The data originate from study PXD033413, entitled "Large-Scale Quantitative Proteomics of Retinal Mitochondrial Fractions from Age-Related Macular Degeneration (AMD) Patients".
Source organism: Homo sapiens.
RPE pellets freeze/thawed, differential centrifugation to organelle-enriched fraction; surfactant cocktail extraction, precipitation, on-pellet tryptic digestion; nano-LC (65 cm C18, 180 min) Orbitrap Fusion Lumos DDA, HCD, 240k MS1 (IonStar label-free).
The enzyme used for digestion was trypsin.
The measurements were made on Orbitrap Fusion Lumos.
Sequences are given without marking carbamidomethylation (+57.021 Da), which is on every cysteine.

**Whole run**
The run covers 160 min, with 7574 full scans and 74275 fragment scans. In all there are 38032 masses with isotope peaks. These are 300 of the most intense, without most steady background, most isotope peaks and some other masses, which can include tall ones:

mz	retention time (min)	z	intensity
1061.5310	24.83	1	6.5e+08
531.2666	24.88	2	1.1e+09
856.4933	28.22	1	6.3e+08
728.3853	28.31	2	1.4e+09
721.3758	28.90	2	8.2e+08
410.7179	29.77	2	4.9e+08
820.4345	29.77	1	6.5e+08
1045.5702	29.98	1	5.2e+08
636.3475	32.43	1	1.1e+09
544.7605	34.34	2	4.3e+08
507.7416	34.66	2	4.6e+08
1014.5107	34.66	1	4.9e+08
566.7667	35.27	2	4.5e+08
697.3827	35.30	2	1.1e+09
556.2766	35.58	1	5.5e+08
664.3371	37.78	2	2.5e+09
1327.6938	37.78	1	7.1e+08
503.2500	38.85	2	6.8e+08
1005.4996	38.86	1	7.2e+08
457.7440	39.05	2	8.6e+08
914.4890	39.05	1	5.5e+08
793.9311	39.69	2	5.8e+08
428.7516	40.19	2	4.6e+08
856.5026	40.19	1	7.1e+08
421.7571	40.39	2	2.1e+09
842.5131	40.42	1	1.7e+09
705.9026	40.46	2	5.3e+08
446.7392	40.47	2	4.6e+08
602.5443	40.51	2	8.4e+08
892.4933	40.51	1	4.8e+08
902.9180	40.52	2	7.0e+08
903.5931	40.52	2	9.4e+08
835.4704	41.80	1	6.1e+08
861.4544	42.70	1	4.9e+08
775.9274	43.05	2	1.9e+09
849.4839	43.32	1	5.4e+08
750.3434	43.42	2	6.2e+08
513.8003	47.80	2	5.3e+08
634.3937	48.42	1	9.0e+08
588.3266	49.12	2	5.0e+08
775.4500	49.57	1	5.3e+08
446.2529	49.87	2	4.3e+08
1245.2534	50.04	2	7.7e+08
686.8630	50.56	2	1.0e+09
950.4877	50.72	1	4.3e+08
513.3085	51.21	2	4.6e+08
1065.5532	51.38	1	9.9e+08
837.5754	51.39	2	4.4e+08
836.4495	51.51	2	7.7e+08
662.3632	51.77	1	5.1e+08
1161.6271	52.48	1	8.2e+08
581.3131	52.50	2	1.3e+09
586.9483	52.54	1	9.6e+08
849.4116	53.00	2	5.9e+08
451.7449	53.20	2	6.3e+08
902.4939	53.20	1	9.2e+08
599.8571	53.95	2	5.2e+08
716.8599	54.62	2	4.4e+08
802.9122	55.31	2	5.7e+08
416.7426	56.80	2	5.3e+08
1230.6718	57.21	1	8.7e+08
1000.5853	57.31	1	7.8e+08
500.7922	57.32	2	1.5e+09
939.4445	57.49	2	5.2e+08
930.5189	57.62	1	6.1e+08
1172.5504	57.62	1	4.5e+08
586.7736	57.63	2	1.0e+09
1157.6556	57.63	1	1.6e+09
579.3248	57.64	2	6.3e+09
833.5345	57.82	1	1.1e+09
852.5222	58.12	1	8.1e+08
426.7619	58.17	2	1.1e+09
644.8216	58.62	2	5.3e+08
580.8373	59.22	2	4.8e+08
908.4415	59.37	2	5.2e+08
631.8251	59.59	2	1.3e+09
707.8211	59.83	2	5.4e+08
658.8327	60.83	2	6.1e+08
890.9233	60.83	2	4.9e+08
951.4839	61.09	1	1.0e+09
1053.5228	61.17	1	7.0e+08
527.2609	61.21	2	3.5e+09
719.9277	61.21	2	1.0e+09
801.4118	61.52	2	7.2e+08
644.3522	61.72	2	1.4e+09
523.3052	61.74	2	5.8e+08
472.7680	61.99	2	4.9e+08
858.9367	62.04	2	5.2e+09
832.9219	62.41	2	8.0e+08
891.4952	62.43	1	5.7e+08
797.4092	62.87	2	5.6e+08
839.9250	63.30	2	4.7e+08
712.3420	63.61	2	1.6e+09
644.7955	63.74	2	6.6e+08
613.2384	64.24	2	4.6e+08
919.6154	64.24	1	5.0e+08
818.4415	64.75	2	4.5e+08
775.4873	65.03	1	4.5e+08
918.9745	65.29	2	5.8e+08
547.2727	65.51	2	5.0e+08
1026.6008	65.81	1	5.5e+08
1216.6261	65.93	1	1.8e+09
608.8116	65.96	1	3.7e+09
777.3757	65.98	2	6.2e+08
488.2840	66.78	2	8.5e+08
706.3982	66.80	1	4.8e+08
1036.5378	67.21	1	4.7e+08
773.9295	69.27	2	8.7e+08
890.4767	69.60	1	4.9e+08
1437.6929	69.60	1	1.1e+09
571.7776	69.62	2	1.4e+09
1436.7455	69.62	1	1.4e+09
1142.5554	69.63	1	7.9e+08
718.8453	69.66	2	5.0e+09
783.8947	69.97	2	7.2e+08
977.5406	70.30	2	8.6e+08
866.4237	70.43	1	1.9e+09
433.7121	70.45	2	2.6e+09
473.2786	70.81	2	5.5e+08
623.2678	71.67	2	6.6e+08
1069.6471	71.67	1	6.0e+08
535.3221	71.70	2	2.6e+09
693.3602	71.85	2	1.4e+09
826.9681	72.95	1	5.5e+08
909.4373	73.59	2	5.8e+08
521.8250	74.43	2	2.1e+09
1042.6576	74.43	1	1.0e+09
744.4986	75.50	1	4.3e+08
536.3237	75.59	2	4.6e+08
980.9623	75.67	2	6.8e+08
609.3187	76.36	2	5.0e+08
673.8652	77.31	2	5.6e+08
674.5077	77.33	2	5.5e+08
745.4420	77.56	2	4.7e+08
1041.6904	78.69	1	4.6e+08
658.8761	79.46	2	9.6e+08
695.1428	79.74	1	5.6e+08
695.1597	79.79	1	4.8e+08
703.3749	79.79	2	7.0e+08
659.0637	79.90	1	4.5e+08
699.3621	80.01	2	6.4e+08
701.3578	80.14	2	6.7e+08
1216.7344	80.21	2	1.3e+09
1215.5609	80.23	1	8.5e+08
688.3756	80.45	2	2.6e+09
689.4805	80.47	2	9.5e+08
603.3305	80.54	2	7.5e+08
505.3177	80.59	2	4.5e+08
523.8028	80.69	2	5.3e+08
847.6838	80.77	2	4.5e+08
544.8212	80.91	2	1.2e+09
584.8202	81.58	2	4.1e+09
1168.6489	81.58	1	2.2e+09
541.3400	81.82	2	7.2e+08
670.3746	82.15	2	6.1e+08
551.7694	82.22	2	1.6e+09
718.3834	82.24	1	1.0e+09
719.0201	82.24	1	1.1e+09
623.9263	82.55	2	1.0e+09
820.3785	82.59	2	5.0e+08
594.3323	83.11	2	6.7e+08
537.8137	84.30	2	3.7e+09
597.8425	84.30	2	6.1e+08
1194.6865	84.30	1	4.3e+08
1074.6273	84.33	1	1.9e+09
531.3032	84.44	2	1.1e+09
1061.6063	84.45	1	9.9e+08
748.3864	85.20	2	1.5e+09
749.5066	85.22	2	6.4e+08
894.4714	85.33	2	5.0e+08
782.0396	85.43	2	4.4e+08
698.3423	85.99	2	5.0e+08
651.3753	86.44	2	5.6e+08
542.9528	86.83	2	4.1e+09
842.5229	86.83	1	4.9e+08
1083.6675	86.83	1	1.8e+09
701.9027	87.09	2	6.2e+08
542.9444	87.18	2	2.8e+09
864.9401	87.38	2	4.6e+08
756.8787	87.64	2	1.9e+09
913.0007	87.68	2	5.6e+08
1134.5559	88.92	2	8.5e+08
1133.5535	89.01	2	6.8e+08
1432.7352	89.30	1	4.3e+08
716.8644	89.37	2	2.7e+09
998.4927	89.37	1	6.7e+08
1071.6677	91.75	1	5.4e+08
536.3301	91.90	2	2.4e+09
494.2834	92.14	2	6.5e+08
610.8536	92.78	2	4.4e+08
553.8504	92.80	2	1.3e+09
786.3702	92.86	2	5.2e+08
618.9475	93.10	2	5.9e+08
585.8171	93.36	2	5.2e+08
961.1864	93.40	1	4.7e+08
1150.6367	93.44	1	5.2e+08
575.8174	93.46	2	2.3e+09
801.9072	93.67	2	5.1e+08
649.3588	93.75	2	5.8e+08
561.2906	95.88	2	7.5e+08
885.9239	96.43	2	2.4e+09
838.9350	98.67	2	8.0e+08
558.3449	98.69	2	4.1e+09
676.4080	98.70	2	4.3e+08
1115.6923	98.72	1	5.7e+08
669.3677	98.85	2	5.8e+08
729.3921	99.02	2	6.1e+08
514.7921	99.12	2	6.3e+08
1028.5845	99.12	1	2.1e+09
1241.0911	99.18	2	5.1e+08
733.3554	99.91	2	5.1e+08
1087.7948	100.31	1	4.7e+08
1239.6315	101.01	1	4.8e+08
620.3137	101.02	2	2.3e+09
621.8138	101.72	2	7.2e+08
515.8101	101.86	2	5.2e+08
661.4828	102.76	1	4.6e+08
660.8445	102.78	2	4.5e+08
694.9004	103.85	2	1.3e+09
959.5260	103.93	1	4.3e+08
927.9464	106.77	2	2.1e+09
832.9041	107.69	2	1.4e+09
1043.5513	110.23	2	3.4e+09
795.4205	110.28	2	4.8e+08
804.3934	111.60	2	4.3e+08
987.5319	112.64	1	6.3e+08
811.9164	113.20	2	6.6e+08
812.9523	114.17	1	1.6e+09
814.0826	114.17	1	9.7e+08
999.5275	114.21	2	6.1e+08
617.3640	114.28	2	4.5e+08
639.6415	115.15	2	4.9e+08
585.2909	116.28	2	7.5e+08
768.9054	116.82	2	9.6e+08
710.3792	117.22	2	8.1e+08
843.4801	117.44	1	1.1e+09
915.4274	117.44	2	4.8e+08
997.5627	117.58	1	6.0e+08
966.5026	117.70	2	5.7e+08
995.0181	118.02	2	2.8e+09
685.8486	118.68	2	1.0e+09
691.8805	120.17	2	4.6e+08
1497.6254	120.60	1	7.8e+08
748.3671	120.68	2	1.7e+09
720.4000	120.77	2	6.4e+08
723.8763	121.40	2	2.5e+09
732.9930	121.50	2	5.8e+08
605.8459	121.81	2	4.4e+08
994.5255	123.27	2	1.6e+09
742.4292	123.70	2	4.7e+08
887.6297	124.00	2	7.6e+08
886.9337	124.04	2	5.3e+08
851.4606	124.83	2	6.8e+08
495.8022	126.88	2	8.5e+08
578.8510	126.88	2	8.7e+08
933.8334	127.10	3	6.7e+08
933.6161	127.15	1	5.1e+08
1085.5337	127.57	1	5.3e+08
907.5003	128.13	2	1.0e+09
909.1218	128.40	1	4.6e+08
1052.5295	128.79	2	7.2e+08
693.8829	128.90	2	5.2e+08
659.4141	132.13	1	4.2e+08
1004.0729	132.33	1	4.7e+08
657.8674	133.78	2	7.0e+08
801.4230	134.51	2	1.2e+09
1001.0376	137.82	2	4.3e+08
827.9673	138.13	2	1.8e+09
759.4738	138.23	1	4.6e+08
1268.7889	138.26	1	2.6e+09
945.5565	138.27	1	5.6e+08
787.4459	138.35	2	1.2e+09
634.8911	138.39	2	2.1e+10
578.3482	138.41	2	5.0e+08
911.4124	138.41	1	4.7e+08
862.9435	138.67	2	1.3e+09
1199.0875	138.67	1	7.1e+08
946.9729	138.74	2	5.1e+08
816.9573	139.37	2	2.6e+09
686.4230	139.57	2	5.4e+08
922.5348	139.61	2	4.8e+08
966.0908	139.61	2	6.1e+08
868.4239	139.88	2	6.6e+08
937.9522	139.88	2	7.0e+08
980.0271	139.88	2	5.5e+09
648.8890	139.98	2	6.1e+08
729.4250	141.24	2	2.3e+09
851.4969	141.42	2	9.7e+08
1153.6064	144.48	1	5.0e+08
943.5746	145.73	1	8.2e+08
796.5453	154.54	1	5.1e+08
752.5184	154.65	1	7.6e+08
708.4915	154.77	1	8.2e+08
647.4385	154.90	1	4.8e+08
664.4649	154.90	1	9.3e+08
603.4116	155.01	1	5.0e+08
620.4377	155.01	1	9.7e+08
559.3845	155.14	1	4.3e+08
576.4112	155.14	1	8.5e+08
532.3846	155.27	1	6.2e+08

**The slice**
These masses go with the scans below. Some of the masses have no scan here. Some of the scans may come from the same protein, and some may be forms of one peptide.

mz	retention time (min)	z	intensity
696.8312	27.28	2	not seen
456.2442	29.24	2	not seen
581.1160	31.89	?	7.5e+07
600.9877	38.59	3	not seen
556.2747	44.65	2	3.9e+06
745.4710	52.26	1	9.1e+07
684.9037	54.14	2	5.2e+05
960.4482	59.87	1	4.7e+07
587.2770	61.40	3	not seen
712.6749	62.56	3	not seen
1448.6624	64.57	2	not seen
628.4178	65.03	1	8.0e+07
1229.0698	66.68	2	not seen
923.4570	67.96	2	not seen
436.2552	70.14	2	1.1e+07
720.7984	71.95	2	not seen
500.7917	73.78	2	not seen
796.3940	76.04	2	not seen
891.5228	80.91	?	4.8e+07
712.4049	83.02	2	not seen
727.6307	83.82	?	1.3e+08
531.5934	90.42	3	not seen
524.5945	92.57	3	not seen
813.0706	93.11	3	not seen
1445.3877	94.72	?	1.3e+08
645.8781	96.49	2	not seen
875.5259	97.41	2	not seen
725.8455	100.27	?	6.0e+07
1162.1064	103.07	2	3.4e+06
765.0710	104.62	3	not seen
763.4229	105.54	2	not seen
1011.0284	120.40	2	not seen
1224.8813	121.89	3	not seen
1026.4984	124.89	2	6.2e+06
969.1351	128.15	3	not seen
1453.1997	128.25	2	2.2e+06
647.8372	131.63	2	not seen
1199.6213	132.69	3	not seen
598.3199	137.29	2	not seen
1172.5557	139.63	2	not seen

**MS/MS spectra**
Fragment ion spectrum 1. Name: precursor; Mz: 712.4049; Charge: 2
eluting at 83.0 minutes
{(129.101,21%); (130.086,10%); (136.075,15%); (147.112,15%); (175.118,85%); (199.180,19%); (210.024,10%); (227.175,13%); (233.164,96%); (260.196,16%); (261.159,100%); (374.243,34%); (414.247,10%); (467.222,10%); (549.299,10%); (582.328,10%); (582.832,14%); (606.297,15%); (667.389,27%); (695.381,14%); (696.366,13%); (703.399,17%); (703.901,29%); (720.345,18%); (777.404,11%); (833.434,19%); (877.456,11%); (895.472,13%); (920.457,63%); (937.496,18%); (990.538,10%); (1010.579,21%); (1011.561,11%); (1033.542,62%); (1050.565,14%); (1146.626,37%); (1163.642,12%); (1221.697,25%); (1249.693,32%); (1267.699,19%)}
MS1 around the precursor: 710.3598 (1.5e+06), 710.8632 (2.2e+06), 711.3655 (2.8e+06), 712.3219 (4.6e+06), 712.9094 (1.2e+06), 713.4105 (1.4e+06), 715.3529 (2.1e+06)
Peak assignments: y1+ +R at 175.118, y3+ +YE at 467.222, y8+ at 1050.565, y9+ +L at 1163.642, y9++ at 582.328, b2+ +FL at 261.159, b3+ +L at 374.243, b10+ at 1249.693, y4-NH3+ at 606.297, y5-NH3+ at 720.345, y6-NH3+ at 833.434, y7-NH3+ at 920.457, y8-NH3+ at 1033.542, y9-NH3+ at 1146.626, a2+ at 233.164, a10+ at 1221.697, parent-H2O++ at 703.399, parent-NH3++ at 703.901, internal LL-CO at 199.180, internal LL at 227.175, Y immonium at 136.075, y9++ iso1 at 582.832
Best candidate: FLLLSINRYER (0.99)

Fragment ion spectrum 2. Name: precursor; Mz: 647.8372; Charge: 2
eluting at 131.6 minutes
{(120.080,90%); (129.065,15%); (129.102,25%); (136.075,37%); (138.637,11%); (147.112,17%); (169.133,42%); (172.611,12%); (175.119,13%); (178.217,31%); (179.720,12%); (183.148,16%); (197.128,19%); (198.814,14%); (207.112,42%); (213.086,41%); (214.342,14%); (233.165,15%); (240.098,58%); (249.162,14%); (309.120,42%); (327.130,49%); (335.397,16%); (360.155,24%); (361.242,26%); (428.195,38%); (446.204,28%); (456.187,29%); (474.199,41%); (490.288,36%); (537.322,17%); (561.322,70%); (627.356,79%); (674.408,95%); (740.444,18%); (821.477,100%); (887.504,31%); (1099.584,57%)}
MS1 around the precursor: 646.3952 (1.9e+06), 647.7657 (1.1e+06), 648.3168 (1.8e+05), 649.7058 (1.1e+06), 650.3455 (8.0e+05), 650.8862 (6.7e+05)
Peak assignments: y1+ +K at 147.112, y3+ +TL at 361.242, y4+ +E at 490.288, y5+ +A at 561.322, y6+ +L at 674.408, y7+ +F at 821.477, b2+ +(pyro)-QQ at 240.098, b3+ +S at 327.130, b4+ +F at 474.199, y1-H2O+ at 129.102, b3-H2O+ at 309.120, b4-H2O+ at 456.187, a4+ at 446.204, F immonium at 120.080
Best candidate: (pyro)-QQSFFLAETLK (0.99)

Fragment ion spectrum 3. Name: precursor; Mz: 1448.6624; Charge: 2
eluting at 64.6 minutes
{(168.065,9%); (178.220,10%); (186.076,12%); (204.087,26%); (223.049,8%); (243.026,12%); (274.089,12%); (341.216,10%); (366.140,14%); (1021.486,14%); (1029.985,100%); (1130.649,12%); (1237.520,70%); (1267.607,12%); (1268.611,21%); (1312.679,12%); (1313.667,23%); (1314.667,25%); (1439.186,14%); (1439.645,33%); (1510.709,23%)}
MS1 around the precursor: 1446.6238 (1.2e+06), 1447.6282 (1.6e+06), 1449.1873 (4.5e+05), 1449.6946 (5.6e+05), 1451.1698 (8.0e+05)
Peak assignments: none
Best candidate: unknown

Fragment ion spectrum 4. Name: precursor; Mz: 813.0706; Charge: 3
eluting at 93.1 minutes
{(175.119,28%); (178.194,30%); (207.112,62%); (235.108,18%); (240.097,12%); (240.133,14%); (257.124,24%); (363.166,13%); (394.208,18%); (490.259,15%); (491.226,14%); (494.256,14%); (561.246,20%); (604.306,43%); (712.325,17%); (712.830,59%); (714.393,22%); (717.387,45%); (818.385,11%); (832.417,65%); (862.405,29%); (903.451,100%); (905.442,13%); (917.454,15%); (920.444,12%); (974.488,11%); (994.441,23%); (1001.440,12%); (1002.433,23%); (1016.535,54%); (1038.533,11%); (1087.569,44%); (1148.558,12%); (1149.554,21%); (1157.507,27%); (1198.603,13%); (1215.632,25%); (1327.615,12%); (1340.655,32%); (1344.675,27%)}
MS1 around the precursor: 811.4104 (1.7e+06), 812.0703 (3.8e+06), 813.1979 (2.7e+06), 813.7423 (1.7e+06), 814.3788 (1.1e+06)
Peak assignments: y1+ +R at 175.119, y4+ +SVE at 490.259, y6+ +LN at 717.387, y7+ +D at 832.417, y8+ +A at 903.451, y9+ +L at 1016.535, y10+ +A at 1087.569, y11+ +Q at 1215.632, y12+ +E at 1344.675, b2+ +SF at 235.108, b3+ +Q at 363.166, b4+ +Q at 491.226, b5+ +L at 604.306, b16++ at 917.454, y11-NH3+ at 1198.603, b7-H2O+ at 818.385, a2+ at 207.112, internal QQ at 257.124
Best candidate: SFQQLTMEKEQALADLNSVER (0.99)

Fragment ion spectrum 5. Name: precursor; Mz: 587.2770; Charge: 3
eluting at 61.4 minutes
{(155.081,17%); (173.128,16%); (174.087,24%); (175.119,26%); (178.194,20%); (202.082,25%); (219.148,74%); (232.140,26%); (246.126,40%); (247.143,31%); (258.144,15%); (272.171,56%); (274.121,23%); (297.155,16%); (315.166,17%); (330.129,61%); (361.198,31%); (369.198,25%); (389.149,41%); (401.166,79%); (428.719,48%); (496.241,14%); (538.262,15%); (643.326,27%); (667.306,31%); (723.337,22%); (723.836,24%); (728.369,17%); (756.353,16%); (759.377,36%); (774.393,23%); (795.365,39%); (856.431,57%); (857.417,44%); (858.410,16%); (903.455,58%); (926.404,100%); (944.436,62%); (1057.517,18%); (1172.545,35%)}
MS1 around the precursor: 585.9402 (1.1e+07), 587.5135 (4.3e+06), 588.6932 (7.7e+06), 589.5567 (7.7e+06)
Peak assignments: y1+ +R at 175.119, y2+ +G at 232.140, y3+ +H at 369.198, y6+ +NCL at 756.353, y8+ +ST at 944.436, y9+ +L at 1057.517, y10+ +D at 1172.545, y12++ +CL at 723.337, b2+ +NS at 202.082, b3+ +I at 315.166, b3-H2O+ at 297.155, a2+ at 174.087, internal CLD at 389.149, y12++ iso1 at 723.836
Best candidate: NSICLDLSTNCLHGR (0.99)

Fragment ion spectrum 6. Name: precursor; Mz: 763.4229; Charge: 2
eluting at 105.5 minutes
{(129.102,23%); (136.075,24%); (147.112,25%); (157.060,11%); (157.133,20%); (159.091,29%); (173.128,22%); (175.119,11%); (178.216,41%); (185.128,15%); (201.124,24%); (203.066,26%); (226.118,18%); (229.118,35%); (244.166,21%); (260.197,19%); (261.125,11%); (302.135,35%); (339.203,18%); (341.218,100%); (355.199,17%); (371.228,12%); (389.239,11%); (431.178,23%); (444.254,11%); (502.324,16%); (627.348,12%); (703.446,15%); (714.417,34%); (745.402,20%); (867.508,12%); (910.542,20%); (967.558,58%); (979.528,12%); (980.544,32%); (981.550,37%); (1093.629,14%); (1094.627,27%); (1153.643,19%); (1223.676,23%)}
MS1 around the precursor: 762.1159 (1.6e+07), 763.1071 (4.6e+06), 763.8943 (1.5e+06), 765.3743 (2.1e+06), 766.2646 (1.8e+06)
Peak assignments: y1+ +K at 147.112, y2+ +P at 244.166, y3+ +P at 341.218, y6+ +PYL at 714.417, y8+ +PV at 910.542, y9+ +G at 967.558, y10+ +W at 1153.643, b2+ +AL at 185.128, y1-H2O+ at 129.102, b4-H2O+ at 355.199, a2+ at 157.133, Y immonium at 136.075, W immonium at 159.091
Best candidate: ALSTWGPVPYLPPK (0.99)
Another precursor seems to contribute: SDVEINYSLIEIK [z=2] - b2+ at 203.066, y2+ at 260.197, b3+ at 302.135, y3+ at 389.239, b4+ at 431.178, y4+ at 502.324

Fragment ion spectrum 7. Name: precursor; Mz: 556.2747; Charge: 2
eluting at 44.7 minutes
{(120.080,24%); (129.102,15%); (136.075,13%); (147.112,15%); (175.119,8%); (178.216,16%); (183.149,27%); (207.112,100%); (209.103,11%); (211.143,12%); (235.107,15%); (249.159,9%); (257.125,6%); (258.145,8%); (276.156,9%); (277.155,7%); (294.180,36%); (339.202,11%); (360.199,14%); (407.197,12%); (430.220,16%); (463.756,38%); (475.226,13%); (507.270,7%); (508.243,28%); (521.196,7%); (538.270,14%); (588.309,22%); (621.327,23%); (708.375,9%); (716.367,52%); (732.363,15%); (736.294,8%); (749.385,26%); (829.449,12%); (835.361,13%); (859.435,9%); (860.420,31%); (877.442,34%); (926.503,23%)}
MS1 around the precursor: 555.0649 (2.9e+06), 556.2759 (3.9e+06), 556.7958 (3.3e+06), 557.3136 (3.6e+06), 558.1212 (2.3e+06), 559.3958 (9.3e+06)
Peak assignments: y1+ +K at 147.112, y2+ +E at 276.156, y3+ +M at 407.197, y4+ +T at 508.243, y5+ +L at 621.327, y6+ +Q at 749.385, y7+ +Q at 877.442, b2+ +SF at 235.107, y1-H2O+ at 129.102, y2-H2O+ at 258.145, y6-NH3+ at 732.363, y7-H2O+ at 859.435, y7-NH3+ at 860.420, y7-H2O++ at 430.220, a2+ at 207.112, internal QQ at 257.125, F immonium at 120.080
Best candidate: SFQQLTMEK (0.99)
Another precursor seems to contribute: VSPIQIDGAGR [z=2] - y1+ at 175.119, y4+ at 360.199, y5+ at 475.226, y6+ at 588.309, y7+ at 716.367, y8+ at 829.449, y9+ at 926.503

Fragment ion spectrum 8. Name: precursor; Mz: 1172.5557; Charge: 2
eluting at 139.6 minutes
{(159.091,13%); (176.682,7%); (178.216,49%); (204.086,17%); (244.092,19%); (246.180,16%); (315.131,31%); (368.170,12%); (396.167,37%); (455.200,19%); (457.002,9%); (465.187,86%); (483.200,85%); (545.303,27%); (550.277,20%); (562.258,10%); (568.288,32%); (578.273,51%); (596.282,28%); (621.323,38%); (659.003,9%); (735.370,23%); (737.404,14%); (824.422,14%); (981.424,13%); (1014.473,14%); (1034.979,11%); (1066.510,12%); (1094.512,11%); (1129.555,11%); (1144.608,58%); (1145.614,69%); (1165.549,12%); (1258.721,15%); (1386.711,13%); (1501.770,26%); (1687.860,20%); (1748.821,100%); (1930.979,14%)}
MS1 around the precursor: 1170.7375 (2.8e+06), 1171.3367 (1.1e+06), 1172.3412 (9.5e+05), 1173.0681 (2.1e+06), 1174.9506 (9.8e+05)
Peak assignments: y2+ +VK at 246.180, y5+ +PYD at 621.323, y6+ +N at 735.370, y8+ +MD at 981.424, y9+ +L at 1094.512, y10+ +A at 1165.549, y15+ at 1748.821, b3+ +(pyro)-QFH at 396.167, b4+ +S at 483.200, b5+ +I at 596.282, y18-NH3++ at 1034.979, b4-H2O+ at 465.187, b5-H2O+ at 578.273, a3+ at 368.170, a4+ at 455.200, a5+ at 568.288, W immonium at 159.091
Best candidate: (pyro)-QFHSIPATWQALMDNPYDVK (0.90)

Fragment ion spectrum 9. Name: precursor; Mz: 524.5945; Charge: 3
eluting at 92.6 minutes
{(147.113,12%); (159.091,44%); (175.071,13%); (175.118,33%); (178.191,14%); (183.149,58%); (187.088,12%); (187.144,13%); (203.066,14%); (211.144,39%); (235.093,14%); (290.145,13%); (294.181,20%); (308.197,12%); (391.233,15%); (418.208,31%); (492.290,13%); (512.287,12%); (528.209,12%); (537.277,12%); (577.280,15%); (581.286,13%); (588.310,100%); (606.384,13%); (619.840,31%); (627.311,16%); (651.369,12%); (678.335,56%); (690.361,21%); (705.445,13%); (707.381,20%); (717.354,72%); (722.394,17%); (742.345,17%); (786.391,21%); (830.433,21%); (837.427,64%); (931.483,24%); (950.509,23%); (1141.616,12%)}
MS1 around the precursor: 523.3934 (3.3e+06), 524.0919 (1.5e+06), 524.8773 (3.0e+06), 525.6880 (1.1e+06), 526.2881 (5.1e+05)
Peak assignments: y1+ +R at 175.118, y2+ +D at 290.145, y3+ +Q at 418.208, y5+ +GI at 588.310, y6+ +E at 717.354, y7+ +L at 830.433, y8+ +T at 931.483, y10+ +PL at 1141.616, y11++ +P at 619.840, b2+ +SD at 203.066, b5+ +MPP at 528.209, b7+ +LT at 742.345, b8-H2O+ at 837.427, a2+ at 175.071, parent++ at 786.391, internal PL-CO at 183.149, internal PL at 211.144, internal PPL at 308.197, internal PPLTLE at 651.369
Best candidate: SDMPPLTLEGIQDR (0.99)

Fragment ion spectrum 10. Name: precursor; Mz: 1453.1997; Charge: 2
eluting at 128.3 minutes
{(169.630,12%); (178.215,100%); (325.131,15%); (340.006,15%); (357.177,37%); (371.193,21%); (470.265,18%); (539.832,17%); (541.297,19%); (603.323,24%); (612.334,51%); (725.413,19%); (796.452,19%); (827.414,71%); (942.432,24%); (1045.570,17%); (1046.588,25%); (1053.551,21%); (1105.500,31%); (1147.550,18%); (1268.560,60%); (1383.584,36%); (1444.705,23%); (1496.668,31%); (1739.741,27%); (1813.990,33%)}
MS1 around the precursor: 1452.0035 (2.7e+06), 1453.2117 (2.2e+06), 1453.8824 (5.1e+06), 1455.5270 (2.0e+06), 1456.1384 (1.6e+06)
Peak assignments: y5+ at 603.323, y7+ +SH at 827.414, y8+ +D at 942.432, y9+ +Y at 1105.500, y10+ +Y at 1268.560, y11+ +D at 1383.584, y12+ +L at 1496.668, y14+ +NE at 1739.741, y19++ at 1147.550, b3+ +VEQ at 357.177, b4+ +I at 470.265, b5+ +A at 541.297, b6+ +A at 612.334, b7+ +I at 725.413, b8+ +A at 796.452, b10+ +QE at 1053.551, parent-NH3++ at 1444.705, internal EQI at 371.193
Best candidate: VEQIAAIAQELNELDYYDSHNVNTR (0.99)

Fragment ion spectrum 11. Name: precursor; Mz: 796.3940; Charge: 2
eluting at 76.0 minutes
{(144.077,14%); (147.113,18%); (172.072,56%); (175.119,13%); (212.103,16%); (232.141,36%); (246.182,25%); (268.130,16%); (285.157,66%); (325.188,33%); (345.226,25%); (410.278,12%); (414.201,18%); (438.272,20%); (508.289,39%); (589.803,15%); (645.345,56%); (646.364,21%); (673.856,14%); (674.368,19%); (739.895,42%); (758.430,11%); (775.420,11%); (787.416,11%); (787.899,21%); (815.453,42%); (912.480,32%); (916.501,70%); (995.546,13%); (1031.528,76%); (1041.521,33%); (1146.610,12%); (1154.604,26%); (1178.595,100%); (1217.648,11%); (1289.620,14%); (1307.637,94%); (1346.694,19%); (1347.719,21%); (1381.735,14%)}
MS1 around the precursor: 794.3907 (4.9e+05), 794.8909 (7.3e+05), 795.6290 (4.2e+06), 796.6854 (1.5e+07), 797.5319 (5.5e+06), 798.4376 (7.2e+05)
Peak assignments: y1+ +R at 175.119, y2+ +G at 232.141, y3+ +I at 345.226, y4+ +Y at 508.289, y5+ +H at 645.345, y6+ +I at 758.430, y7+ +G at 815.453, y8+ +T at 916.501, y9+ +D at 1031.528, y10+ +F at 1178.595, y10++ at 589.803, y11+ +E at 1307.637, b2+ +NG at 172.072, b3+ +L at 285.157, b4+ +E at 414.201, y11-H2O+ at 1289.620, b3-NH3+ at 268.130, a2+ at 144.077
Best candidate: NGLEFDTGIHYIGR (0.99)
Another precursor seems to contribute: LPNLLEHESLAEVK [z=2] - y1+ at 147.113, y2+ at 246.182, b3+ at 325.188, b4+ at 438.272, y7+ at 775.420, y8+ at 912.480, y9+ at 1041.521, b10+ at 1146.610, y10+ at 1154.604, b11+ at 1217.648, b12+ at 1346.694, y12+ at 1381.735

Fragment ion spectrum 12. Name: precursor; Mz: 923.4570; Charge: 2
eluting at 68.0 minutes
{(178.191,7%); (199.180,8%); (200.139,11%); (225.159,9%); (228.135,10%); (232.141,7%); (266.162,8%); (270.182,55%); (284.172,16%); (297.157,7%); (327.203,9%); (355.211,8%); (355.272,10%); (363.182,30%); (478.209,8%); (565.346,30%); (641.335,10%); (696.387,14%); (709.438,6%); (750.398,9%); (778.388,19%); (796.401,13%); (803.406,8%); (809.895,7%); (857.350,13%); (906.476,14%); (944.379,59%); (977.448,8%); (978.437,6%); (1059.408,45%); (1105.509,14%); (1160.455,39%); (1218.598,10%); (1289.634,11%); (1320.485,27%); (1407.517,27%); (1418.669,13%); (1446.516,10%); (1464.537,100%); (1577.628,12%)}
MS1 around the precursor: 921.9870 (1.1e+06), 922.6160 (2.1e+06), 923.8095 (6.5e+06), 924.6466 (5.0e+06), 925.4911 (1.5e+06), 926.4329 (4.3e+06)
Peak assignments: y8+ at 977.448, y9+ +Q at 1105.509, y10+ +I at 1218.598, y11+ +A at 1289.634, y12+ +E at 1418.669, y14++ +SL at 809.895, b2+ +NL at 228.135, b3-H2O+ at 297.157, a2+ at 200.139
Best candidate: NLSLEAIQLCDRDGNK (0.90)

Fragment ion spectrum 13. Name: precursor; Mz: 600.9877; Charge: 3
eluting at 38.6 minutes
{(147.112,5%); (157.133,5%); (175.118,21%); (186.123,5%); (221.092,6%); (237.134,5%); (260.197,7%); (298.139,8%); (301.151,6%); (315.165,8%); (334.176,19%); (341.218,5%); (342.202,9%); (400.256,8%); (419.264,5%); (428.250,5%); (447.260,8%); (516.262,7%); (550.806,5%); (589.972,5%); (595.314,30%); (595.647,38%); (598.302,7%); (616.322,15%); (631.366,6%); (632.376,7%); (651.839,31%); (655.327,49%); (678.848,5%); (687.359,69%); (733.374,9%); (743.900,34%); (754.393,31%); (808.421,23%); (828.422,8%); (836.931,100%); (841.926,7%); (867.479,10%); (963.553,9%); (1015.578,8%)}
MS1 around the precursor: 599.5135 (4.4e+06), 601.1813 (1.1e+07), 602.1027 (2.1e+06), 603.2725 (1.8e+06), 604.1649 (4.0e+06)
Peak assignments: y1+ +R at 175.118, y8++ at 516.262, y10++ +SI at 616.322, y11++ +A at 651.839, y12++ +A at 687.359, y13++ +I at 743.900, y14++ +E at 808.421, y15++ +G at 836.931, b2+ +KG at 186.123, b3+ +E at 315.165, b4+ +I at 428.250, y12-NH3++ at 678.848, y15-NH3++ at 828.422, b3-NH3+ at 298.139, a4+ at 400.256, parent-NH3+++ at 595.314, parent-NH3+++ iso1 at 595.647
Best candidate: KGEIAASIATHMRPYR (0.99)

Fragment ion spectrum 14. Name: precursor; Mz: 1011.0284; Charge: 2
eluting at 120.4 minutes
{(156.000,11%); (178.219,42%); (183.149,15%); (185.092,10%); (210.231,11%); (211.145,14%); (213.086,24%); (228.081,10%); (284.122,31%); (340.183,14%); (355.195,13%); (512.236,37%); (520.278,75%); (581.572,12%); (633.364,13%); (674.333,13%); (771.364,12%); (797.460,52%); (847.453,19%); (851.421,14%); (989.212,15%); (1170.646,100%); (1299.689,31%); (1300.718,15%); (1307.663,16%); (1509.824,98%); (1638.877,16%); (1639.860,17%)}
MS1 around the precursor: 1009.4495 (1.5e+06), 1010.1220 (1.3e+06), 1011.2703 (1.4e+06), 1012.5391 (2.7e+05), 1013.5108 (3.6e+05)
Peak assignments: y10+ at 1170.646, y11+ +E at 1299.689, y13+ +PL at 1509.824, y14+ +E at 1638.877, b3+ +APD at 284.122, b5+ +VE at 512.236, b8+ +PLE at 851.421, internal PL-CO at 183.149, internal PD-CO at 185.092, internal PL at 211.145, internal PD at 213.086
Best candidate: APDVEPLEPTLSNIIEQR (0.90)

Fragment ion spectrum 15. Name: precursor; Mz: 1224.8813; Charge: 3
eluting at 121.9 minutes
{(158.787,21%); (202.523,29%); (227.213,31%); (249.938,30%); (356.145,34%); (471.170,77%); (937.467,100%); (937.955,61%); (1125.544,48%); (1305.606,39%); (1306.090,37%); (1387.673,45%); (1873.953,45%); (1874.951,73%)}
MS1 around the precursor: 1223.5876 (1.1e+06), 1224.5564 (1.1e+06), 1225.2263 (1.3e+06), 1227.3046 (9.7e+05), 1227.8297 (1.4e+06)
Peak assignments: y11+ at 1125.544, y18+ at 1873.953, y18++ at 937.467, y24++ at 1305.606, internal EPE at 356.145, internal PEED at 471.170, y18+ iso1 at 1874.951
Best candidate: GEPEEDLEYFECSNVPVSTINHAFSSSEAGIEK at M+1 (0.60)

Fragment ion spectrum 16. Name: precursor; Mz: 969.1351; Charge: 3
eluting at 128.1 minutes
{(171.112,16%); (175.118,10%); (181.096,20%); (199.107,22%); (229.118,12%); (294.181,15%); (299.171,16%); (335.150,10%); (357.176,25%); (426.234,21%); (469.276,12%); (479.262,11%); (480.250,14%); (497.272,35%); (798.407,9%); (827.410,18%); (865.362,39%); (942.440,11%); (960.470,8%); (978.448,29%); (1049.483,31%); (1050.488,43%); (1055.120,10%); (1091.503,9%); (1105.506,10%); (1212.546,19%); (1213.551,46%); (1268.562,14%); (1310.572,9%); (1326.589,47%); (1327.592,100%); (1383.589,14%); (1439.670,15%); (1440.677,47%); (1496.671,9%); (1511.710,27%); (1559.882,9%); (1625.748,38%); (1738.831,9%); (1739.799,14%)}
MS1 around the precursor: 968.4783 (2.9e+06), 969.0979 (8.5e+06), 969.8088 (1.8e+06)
The same neutral mass as scan 10, in a different charge state and at about the same time. Recurring here: that scan's b3+, y7+, y8+, y9+, y10+, y11+ and y12+.
Peak assignments: y1+ +R at 175.118, y7+ at 827.410, y8+ +D at 942.440, y9+ +Y at 1105.506, y10+ +Y at 1268.562, y11+ +D at 1383.589, y12+ +L at 1496.671, b2+ +VE at 229.118, b3+ +Q at 357.176
Best candidate: VEQIAAIAQELNELDYYDSHNVNTR (0.90)

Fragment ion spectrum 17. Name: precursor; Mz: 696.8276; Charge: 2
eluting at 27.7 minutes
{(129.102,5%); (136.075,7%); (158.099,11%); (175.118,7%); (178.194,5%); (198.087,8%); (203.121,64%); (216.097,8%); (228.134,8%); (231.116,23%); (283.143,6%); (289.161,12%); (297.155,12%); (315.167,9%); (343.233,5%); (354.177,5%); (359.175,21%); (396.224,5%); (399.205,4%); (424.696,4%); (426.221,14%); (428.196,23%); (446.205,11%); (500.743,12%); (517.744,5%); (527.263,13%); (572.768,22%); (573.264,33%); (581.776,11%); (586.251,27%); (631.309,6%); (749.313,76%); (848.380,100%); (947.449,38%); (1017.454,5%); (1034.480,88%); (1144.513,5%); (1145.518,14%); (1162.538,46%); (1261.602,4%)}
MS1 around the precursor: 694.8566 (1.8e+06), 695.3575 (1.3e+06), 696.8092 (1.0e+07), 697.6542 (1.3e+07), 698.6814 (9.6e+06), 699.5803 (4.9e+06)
Peak assignments: y1+ +R at 175.118, y3+ +GG at 289.161, y4+ +H at 426.221, y5+ +C at 586.251, y6+ +Y at 749.313, y7+ +V at 848.380, y7++ at 424.696, y8+ +V at 947.449, y9+ +S at 1034.480, y9++ at 517.744, y10+ +Q at 1162.538, y10++ at 581.776, y11+ +V at 1261.602, y11++ at 631.309, b2+ +MV at 231.116, b3+ +Q at 359.175, b4+ +S at 446.205, y9-NH3+ at 1017.454, y10-NH3+ at 1145.518, y10-H2O++ at 572.768, y10-NH3++ at 573.264, b4-H2O+ at 428.196, b5-H2O+ at 527.263, a2+ at 203.121, internal QS-H2O at 198.087, internal QS at 216.097, internal VQ at 228.134, internal VQS-H2O at 297.155, internal VQS at 315.167, Y immonium at 136.075
Best candidate: MVQSVVYCHGGR (0.99)

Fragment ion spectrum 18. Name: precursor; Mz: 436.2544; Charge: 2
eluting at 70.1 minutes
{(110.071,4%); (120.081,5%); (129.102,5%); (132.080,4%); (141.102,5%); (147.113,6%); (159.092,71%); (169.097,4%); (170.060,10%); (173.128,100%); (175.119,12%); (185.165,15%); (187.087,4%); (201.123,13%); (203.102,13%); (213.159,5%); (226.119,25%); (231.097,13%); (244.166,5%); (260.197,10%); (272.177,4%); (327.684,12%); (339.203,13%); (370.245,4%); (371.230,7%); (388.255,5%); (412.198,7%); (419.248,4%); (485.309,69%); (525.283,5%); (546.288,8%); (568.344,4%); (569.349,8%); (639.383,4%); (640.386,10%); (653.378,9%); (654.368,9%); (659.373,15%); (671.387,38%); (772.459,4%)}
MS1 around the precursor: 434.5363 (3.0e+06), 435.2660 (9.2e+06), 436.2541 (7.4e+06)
Peak assignments: y1+ +K at 147.113, y2+ +L at 260.197, y5+ +APG at 485.309, y6+ +W at 671.387, b2+ +VT at 201.123, y1-H2O+ at 129.102, y6-NH3++ at 327.684, a2+ at 173.128, internal AP-CO at 141.102, internal AP at 169.097, internal APG at 226.119, internal APGL at 339.203, internal WAPG at 412.198, W immonium at 159.092
Best candidate: VTWAPGLK (0.85)

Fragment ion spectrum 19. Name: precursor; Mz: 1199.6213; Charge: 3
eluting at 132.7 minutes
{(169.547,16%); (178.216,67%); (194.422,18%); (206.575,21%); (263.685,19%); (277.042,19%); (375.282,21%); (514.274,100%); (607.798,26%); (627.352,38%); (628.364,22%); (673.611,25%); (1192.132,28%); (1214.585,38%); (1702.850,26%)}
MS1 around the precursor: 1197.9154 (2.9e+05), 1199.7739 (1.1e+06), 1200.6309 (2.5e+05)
Peak assignments: y5+ at 514.274, y6+ +L at 627.352, b10+ at 1214.585, b10++ at 607.798, b31-NH3++ at 1702.850
Best candidate: KGHELVNIYCPIVVSNAGLFNTYEHLLPGNAR at M+1 (0.50); alternatively KGHELVNIYCPIVVSNAGLFN(deam)TYEHLLPGNAR (0.05)

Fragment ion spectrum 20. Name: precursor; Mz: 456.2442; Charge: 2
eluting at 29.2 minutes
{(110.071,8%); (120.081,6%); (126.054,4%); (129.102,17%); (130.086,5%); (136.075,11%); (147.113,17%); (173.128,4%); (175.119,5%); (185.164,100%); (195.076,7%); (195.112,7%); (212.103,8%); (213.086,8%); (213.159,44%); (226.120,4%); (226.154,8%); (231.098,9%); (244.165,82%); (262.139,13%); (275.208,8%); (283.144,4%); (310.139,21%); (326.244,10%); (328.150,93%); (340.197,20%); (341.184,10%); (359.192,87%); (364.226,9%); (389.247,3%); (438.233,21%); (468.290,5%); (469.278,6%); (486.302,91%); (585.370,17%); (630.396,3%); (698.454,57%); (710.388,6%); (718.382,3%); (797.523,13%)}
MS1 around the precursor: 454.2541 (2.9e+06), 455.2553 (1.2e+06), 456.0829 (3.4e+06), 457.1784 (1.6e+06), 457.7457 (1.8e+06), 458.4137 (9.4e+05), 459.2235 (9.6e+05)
Peak assignments: y1+ +K at 147.113, y2+ +P at 244.165, y3+ +D at 359.192, b2+ +TE at 231.098, b3+ +P at 328.150, y1-H2O+ at 129.102, y1-NH3+ at 130.086, y2-H2O+ at 226.154, y3-H2O+ at 341.184, b2-H2O+ at 213.086, b3-H2O+ at 310.139, b4-H2O+ at 438.233
Best candidate: TEPKPDPK (0.90)

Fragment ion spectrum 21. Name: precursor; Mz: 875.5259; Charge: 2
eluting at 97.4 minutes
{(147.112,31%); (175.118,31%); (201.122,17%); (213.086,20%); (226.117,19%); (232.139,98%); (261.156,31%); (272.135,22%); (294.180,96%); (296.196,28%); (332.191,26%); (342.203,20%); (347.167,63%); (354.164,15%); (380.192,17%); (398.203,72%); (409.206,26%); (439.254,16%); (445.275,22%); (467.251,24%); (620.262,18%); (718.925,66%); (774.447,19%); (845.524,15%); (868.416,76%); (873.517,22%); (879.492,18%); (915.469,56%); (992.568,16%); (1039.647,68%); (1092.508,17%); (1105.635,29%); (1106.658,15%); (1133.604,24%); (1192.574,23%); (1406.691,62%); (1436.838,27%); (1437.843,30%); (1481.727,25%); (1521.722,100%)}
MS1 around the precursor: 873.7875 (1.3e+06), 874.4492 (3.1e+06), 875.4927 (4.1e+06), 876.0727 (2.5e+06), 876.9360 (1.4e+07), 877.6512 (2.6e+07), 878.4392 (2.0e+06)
Peak assignments: y1+ +K at 147.112, y2+ +N at 261.156, y3+ +A at 332.191, y4+ +L at 445.275, y10+ at 1039.647, y14+ at 1436.838, y14++ at 718.925, b2+ +LS at 201.122, b3-H2O+ at 296.196, internal PN(deam)GK at 398.203, y14+ iso1 at 1437.843
Best candidate: LSLPN(deam)GKPVSVVLLANK (0.80)

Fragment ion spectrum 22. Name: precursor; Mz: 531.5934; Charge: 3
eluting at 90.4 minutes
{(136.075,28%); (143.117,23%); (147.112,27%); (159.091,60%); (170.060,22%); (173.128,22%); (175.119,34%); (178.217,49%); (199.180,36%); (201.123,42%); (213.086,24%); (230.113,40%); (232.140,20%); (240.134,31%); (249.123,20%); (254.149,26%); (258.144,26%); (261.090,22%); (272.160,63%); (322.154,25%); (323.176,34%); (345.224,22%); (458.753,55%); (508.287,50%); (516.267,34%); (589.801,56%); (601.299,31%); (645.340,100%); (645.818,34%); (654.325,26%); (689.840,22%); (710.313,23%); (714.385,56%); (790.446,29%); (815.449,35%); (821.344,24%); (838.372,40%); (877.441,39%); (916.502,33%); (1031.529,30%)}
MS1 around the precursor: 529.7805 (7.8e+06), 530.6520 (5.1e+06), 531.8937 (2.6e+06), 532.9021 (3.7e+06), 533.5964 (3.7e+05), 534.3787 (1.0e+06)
Relative to scan 11, this peptide measures about 0.98 Da heavier. The peaks in common include scan 11's y2+, y3+, y4+, y5+, y7+, y8+, y9+ and y10++.
Peak assignments: y1+ +R at 175.119, y2+ +G at 232.140, y3+ +I at 345.224, y4+ +Y at 508.287, y5+ +H at 645.340, y5++ at 323.176, y7+ +GI at 815.449, y8+ +T at 916.502, y8++ at 458.753, y9+ +D at 1031.529, y9++ at 516.267, y10++ +F at 589.801, y11++ +E at 654.325, a3+ at 258.144, internal TGI-H2O at 254.149, internal TGI at 272.160, Y immonium at 136.075
Best candidate: N(deam)GLEFDTGIHYIGR (0.95)

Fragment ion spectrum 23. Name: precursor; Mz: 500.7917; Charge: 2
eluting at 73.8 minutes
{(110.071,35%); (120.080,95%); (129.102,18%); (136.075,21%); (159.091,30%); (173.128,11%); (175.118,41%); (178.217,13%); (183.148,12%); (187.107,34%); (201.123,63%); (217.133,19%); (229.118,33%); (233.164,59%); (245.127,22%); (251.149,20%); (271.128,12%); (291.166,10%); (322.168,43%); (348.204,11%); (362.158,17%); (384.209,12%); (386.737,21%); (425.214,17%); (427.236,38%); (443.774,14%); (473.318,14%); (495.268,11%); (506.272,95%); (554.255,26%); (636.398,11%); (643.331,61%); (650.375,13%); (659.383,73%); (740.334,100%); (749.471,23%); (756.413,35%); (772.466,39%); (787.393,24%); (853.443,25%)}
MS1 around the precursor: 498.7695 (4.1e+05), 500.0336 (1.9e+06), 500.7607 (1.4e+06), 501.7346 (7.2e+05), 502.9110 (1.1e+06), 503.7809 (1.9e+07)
Peak assignments: y1+ +R at 175.118, y6+ at 659.383, y7+ +L at 772.466, y7++ at 386.737, b2+ +DI at 229.118, a2+ at 201.123
Best candidate: DILGSQLVR (0.90)

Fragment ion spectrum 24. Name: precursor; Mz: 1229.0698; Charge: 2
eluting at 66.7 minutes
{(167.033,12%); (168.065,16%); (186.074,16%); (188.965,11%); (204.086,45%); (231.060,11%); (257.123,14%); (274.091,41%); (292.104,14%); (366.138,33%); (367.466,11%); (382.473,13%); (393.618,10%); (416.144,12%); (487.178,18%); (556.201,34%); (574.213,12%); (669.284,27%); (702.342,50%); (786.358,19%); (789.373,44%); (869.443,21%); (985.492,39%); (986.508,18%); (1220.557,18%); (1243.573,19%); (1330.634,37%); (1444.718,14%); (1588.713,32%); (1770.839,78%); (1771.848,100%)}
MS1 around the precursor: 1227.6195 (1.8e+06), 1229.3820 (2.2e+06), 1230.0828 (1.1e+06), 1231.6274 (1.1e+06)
Peak assignments: y6+ at 702.342, y7+ +S at 789.373, y9+ +PV at 985.492, y12+ +GNS at 1243.573, y13+ +S at 1330.634, y17+ at 1770.839, b2+ +DD at 231.060, b4+ +GQ at 416.144, b5+ +A at 487.178, b6+ +S at 574.213, b6-H2O+ at 556.201, b7-H2O+ at 669.284, parent-NH3++ at 1220.557, internal GQA at 257.123, y17+ iso1 at 1771.848
Best candidate: DDGQASIPTEISGNSPVSPNTQDK (0.90)

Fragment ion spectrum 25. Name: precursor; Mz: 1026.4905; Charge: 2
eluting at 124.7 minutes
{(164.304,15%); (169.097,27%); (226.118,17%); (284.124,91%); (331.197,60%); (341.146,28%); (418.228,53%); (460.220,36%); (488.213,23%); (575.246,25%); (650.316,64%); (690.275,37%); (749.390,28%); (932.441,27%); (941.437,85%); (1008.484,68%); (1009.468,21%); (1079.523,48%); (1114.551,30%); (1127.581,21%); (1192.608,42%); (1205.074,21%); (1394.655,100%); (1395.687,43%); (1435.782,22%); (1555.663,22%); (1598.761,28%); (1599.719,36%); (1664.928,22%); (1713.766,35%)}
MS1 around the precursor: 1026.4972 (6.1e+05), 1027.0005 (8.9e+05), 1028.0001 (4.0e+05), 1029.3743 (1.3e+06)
Peak assignments: y3+ +PSK at 331.197, y4+ +S at 418.228, y6+ +MT at 650.316, y7+ +V at 749.390, y9+ +MQ at 1008.484, y10+ +A at 1079.523, y11+ +L at 1192.608, y13+ +SD at 1394.655, y15+ +GF at 1598.761, y16+ +D at 1713.766, y18++ +PA at 941.437, y18-H2O++ at 932.441, internal AP at 169.097, internal PAD at 284.124, internal PADG at 341.146, internal QVMT at 460.220, internal PADGF at 488.213, internal PADGFS at 575.246
Best candidate: VAPADGFSDLAMQVMTSPSK (0.99)

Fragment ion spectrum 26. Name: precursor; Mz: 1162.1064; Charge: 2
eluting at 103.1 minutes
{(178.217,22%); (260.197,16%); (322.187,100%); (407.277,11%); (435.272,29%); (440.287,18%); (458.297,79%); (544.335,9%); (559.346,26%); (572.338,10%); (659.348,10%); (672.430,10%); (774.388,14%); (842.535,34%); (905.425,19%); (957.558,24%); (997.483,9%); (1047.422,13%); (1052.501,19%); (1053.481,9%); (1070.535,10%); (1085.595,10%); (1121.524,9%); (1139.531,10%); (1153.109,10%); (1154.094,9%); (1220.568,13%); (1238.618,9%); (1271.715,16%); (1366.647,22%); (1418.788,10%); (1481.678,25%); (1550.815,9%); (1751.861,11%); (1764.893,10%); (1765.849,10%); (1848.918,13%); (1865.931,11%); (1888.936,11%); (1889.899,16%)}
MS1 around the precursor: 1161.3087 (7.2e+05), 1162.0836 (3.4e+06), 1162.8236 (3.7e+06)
Peak assignments: y2+ +LK at 260.197, y4+ +PT at 458.297, y5+ +T at 559.346, y6+ +L at 672.430, y8+ +GL at 842.535, y9+ +N(deam) at 957.558, y12+ +SVQ at 1271.715, y13+ +F at 1418.788, y16+ +SDM at 1751.861, y17+ +H at 1888.936, b3+ +AIH at 322.187, b4+ +I at 435.272, b5+ +H at 572.338, b7+ +SD at 774.388, b8+ +M at 905.425, b9+ +F at 1052.501, b10+ +S at 1139.531, b11+ +V at 1238.618, b12+ +Q at 1366.647, b13+ +N(deam) at 1481.678, b16+ +GLL at 1764.893, b17+ +T at 1865.931, y4-H2O+ at 440.287, b10-H2O+ at 1121.524, b11-H2O+ at 1220.568, b17-NH3+ at 1848.918, a4+ at 407.277, a5+ at 544.335, parent-H2O++ at 1153.109
Best candidate: AIHIHSDMFSVQN(deam)GLLTPTLK (0.99)

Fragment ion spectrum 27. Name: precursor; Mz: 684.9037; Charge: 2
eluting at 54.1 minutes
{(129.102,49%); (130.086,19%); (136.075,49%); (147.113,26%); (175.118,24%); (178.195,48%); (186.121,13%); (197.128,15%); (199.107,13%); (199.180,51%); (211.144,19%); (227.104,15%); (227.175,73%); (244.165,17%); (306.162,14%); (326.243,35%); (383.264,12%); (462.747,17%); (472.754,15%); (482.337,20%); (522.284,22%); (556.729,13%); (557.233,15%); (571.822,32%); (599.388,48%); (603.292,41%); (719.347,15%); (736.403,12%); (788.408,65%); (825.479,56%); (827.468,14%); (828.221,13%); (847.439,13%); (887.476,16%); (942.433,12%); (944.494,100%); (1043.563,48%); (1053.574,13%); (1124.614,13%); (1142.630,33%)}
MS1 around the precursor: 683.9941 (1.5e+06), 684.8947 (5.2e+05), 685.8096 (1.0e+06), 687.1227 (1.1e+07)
Peak assignments: y1+ +R at 175.118, y2+ +M at 306.162, y5+ +PAE at 603.292, y7+ +GK at 788.408, y8+ +V at 887.476, y9+ +G at 944.494, y9++ at 472.754, y10+ +V at 1043.563, y10++ at 522.284, y11+ +V at 1142.630, y11++ at 571.822, b2+ +LI at 227.175, b3+ +V at 326.243, b5+ +VG at 482.337, y11-H2O+ at 1124.614, a2+ at 199.180
Best candidate: LIVVGVGKPAEMR (0.99)

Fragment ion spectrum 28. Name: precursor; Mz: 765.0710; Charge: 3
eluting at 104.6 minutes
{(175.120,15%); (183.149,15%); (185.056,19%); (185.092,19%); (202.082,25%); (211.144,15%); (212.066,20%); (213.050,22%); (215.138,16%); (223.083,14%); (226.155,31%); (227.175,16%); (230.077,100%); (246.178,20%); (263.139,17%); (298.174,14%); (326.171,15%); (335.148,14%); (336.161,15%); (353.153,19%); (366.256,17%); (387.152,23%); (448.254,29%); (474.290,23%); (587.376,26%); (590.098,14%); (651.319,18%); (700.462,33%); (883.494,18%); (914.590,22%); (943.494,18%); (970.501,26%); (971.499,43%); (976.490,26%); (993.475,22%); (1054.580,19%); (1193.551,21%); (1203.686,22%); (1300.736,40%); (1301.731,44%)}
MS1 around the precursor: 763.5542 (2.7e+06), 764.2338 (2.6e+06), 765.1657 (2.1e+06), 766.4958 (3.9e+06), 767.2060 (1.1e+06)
Peak assignments: y2+ +VK at 246.178, y4+ +EV at 474.290, y5+ +L at 587.376, y6+ +L at 700.462, y8+ +TL at 914.590, y11+ +SSD at 1203.686, y12+ +P at 1300.736, b2+ +DN at 230.077, b9+ at 993.475, b2-H2O+ at 212.066, b2-NH3+ at 213.050, a2+ at 202.082, internal PSSD at 387.152, y12+ iso1 at 1301.731
Best candidate: DNLGIQHSQPSSDTLLLEVVK (0.90)

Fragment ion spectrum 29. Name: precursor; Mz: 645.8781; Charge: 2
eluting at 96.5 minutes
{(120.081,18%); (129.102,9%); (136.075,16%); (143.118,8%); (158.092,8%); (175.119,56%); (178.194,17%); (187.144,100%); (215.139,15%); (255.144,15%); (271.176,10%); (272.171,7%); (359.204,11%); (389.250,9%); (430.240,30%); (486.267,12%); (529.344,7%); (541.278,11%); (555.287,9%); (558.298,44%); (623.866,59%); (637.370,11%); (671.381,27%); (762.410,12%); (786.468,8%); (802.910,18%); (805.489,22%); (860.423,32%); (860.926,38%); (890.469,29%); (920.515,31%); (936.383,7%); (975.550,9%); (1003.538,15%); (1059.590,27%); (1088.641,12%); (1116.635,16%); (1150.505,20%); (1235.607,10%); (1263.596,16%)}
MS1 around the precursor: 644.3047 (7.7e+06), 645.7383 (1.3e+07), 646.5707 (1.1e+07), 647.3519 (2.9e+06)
Peak assignments: y1+ +R at 175.119, y4+ +QLL at 529.344, y6+ +YL at 805.489, y7+ +D at 920.515, b2+ +TL at 215.139, b4+ +RD at 486.267, b6+ +YL at 762.410, b7+ +Q at 890.469, b9+ +LL at 1116.635, y1-NH3+ at 158.092, y2-NH3+ at 271.176, y8-NH3+ at 1059.590, a2+ at 187.144, a9+ at 1088.641, parent-NH3++ at 637.370, Y immonium at 136.075
Best candidate: TLRDYLQLLR (0.99)

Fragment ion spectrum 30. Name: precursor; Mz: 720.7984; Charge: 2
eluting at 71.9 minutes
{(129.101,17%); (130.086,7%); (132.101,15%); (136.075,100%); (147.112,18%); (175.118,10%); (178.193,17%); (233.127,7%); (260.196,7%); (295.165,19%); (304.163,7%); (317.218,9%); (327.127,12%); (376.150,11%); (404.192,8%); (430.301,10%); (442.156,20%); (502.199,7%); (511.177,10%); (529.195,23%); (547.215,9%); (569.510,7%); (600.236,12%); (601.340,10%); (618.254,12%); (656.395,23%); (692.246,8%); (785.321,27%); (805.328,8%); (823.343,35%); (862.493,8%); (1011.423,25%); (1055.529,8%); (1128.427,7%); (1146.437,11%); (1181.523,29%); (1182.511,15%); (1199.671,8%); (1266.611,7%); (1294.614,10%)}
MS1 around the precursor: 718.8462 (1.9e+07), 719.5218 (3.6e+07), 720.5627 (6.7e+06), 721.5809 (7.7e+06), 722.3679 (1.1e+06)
Peak assignments: y1+ +I at 132.101, y2+ +Y at 295.165, y8+ at 823.343, b6+ at 547.215, b7+ +A at 618.254, b13+ at 1146.437, y8-H2O+ at 805.328, b6-H2O+ at 529.195, b7-H2O+ at 600.236, b13-H2O+ at 1128.427, internal PGGD at 327.127, internal PYD at 376.150, internal PGGDD at 442.156, Y immonium at 136.075
Best candidate: GGGPYDAPGGDDSYI (0.90)

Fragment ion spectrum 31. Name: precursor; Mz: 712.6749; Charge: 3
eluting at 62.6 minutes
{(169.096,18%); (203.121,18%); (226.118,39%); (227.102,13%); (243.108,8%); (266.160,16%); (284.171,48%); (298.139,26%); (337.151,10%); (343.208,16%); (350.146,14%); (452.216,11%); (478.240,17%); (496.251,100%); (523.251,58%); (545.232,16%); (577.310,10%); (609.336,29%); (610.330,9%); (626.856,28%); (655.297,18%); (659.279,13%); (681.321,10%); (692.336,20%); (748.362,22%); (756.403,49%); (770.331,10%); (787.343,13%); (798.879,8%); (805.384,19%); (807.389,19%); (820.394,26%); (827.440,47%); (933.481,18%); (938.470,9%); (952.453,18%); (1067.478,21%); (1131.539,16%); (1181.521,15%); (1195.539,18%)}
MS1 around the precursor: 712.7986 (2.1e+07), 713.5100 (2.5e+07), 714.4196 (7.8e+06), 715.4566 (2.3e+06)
Peak assignments: y2+ +HK at 284.171, y4+ +PD at 496.251, y5+ +L at 609.336, y6+ +F at 756.403, y7+ +A at 827.440, y14++ at 807.389, b2+ +AP at 169.096, b3+ +E at 298.139, b5+ +PQ at 523.251, b7+ +PQ at 748.362, b8+ +G at 805.384, b9+ +F at 952.453, b10+ +D at 1067.478, b11+ +N at 1181.521, y2-H2O+ at 266.160, y4-H2O+ at 478.240, y8-NH3+ at 938.470, y14-NH3++ at 798.879, internal PQ at 226.118, internal PE at 227.102, internal NQ at 243.108, internal PDH at 350.146, internal PEPQ at 452.216, internal PQGFD at 545.232, internal PQGFDN at 659.279
Best candidate: APEPQPQGFDNQAFLPDHK (0.95)
Another precursor seems to contribute: MVDM(ox)LQDSFPAR [z=2] - y3+ at 343.208, y5+ at 577.310, y6+ at 692.336, y7+ at 820.394, y8+ at 933.481, y10+ at 1195.539

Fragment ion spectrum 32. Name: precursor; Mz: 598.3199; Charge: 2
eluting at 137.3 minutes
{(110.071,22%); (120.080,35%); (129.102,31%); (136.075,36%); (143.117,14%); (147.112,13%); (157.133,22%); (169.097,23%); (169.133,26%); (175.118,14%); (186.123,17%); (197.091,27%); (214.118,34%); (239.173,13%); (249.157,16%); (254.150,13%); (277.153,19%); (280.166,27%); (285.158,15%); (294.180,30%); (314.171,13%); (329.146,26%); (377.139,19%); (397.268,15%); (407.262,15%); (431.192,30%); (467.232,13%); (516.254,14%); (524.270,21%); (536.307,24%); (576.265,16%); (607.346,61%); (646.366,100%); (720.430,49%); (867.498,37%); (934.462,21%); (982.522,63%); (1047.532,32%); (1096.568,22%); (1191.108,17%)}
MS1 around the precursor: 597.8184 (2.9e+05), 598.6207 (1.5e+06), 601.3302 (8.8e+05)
Peak assignments: y1+ +K at 147.112, y2+ +F at 294.180, y3+ +I at 407.262, y4+ +E at 536.307, y5+ +A at 607.346, y6+ +L at 720.430, y7+ +F at 867.498, y8+ +D at 982.522, y9+ +N at 1096.568, b2+ +VN at 214.118, b3+ +D at 329.146, y1-H2O+ at 129.102, y2-NH3+ at 277.153, b2-NH3+ at 197.091, a2+ at 186.123, internal LAE at 314.171, F immonium at 120.080
Best candidate: VNDFLAEIFK (0.99)

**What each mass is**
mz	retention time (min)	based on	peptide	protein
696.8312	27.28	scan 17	MVQSVVYCHGGR	a variant or close relative of ACSL6
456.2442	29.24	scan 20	TEPKPDPK	CKAP5
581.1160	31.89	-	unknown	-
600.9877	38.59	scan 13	KGEIAASIATHMRPYR	SCO1
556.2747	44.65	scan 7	SFQQLTMEK	TACC1
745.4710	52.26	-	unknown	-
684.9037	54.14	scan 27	LIVVGVGKPAEMR	NBEAL1
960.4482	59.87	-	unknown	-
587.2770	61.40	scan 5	NSICLDLSTNCLHGR	NBEAL1
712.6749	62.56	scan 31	APEPQPQGFDNQAFLPDHK	CDHR5
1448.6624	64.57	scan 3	unknown	-
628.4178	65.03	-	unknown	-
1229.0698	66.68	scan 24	DDGQASIPTEISGNSPVSPNTQDK	BLTP1
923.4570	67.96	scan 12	NLSLEAIQLCDRDGNK	PHYHIPL
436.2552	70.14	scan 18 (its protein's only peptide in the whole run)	VTWAPGLK	WDR73 (rests on one peptide)
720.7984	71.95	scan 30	GGGPYDAPGGDDSYI	CDHR5
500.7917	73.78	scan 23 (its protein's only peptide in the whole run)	DILGSQLVR	CFAP58 (rests on one peptide)
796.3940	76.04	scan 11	NGLEFDTGIHYIGR	RETSAT
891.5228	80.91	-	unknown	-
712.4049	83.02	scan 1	FLLLSINRYER	ALG2
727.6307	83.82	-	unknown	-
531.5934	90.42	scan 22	N(deam)GLEFDTGIHYIGR	RETSAT
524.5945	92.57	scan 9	SDMPPLTLEGIQDR	NDUFAB1
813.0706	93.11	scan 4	SFQQLTMEKEQALADLNSVER	TACC1
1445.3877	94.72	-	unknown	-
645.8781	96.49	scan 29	TLRDYLQLLR	SLC35A4
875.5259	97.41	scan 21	LSLPN(deam)GKPVSVVLLANK (uncertain)	RAB38, if the peptide is right
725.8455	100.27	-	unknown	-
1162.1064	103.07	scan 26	AIHIHSDMFSVQN(deam)GLLTPTLK	ACSL6
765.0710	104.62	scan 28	DNLGIQHSQPSSDTLLLEVVK	NBEAL1
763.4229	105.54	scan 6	ALSTWGPVPYLPPK	BLTP1
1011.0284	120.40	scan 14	APDVEPLEPTLSNIIEQR	GET3
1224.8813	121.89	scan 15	GEPEEDLEYFECSNVPVSTINHAFSSSEAGIEK at M+1 (uncertain)	TACC1, if the peptide is right
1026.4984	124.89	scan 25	VAPADGFSDLAMQVMTSPSK	GLG1
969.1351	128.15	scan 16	VEQIAAIAQELNELDYYDSHNVNTR	ACTN4
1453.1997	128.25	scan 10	VEQIAAIAQELNELDYYDSHNVNTR	ACTN4
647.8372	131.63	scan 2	(pyro)-QQSFFLAETLK	MAN1A2 (or a close relative)
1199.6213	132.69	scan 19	KGHELVNIYCPIVVSNAGLFNTYEHLLPGNAR at M+1 (uncertain)	RETSAT, if the peptide is right
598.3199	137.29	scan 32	VNDFLAEIFK	CKAP5
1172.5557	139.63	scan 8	(pyro)-QFHSIPATWQALMDNPYDVK	NBEAL1

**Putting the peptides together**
- Scans 4 and 7: 2 peptides of Transforming acidic coiled-coil-containing protein 1 (TACC1, O75410). These scans cover residues 666-686 of its 805 residues. Scan 15 may belong here too.
- Scans 5, 8, 27 and 28: 4 peptides of Neurobeachin-like protein 1 (NBEAL1, Q6ZS30). These scans cover residues 839-853, 1831-1851, 2133-2152 and 2651-2663 of its 2694 residues.
- Scans 6 and 24: 2 peptides of Bridge-like lipid transfer protein family member 1 (BLTP1, Q2LD37). These scans cover residues 1273-1296 and 4590-4603 of its 5005 residues.
- Scans 17 and 26: 2 peptides of Long-chain-fatty-acid--CoA ligase 6 (ACSL6, Q9UKU0) or of its close relatives.
- Scans 20 and 32: 2 peptides of Cytoskeleton-associated protein 5 (CKAP5, Q14008). These scans cover residues 1118-1125 and 1829-1838 of its 2032 residues.
- Scans 30 and 31: 2 peptides of Cadherin-related family member 5 (CDHR5, Q9HBB8). These scans cover residues 705-723 and 831-845 of its 845 residues.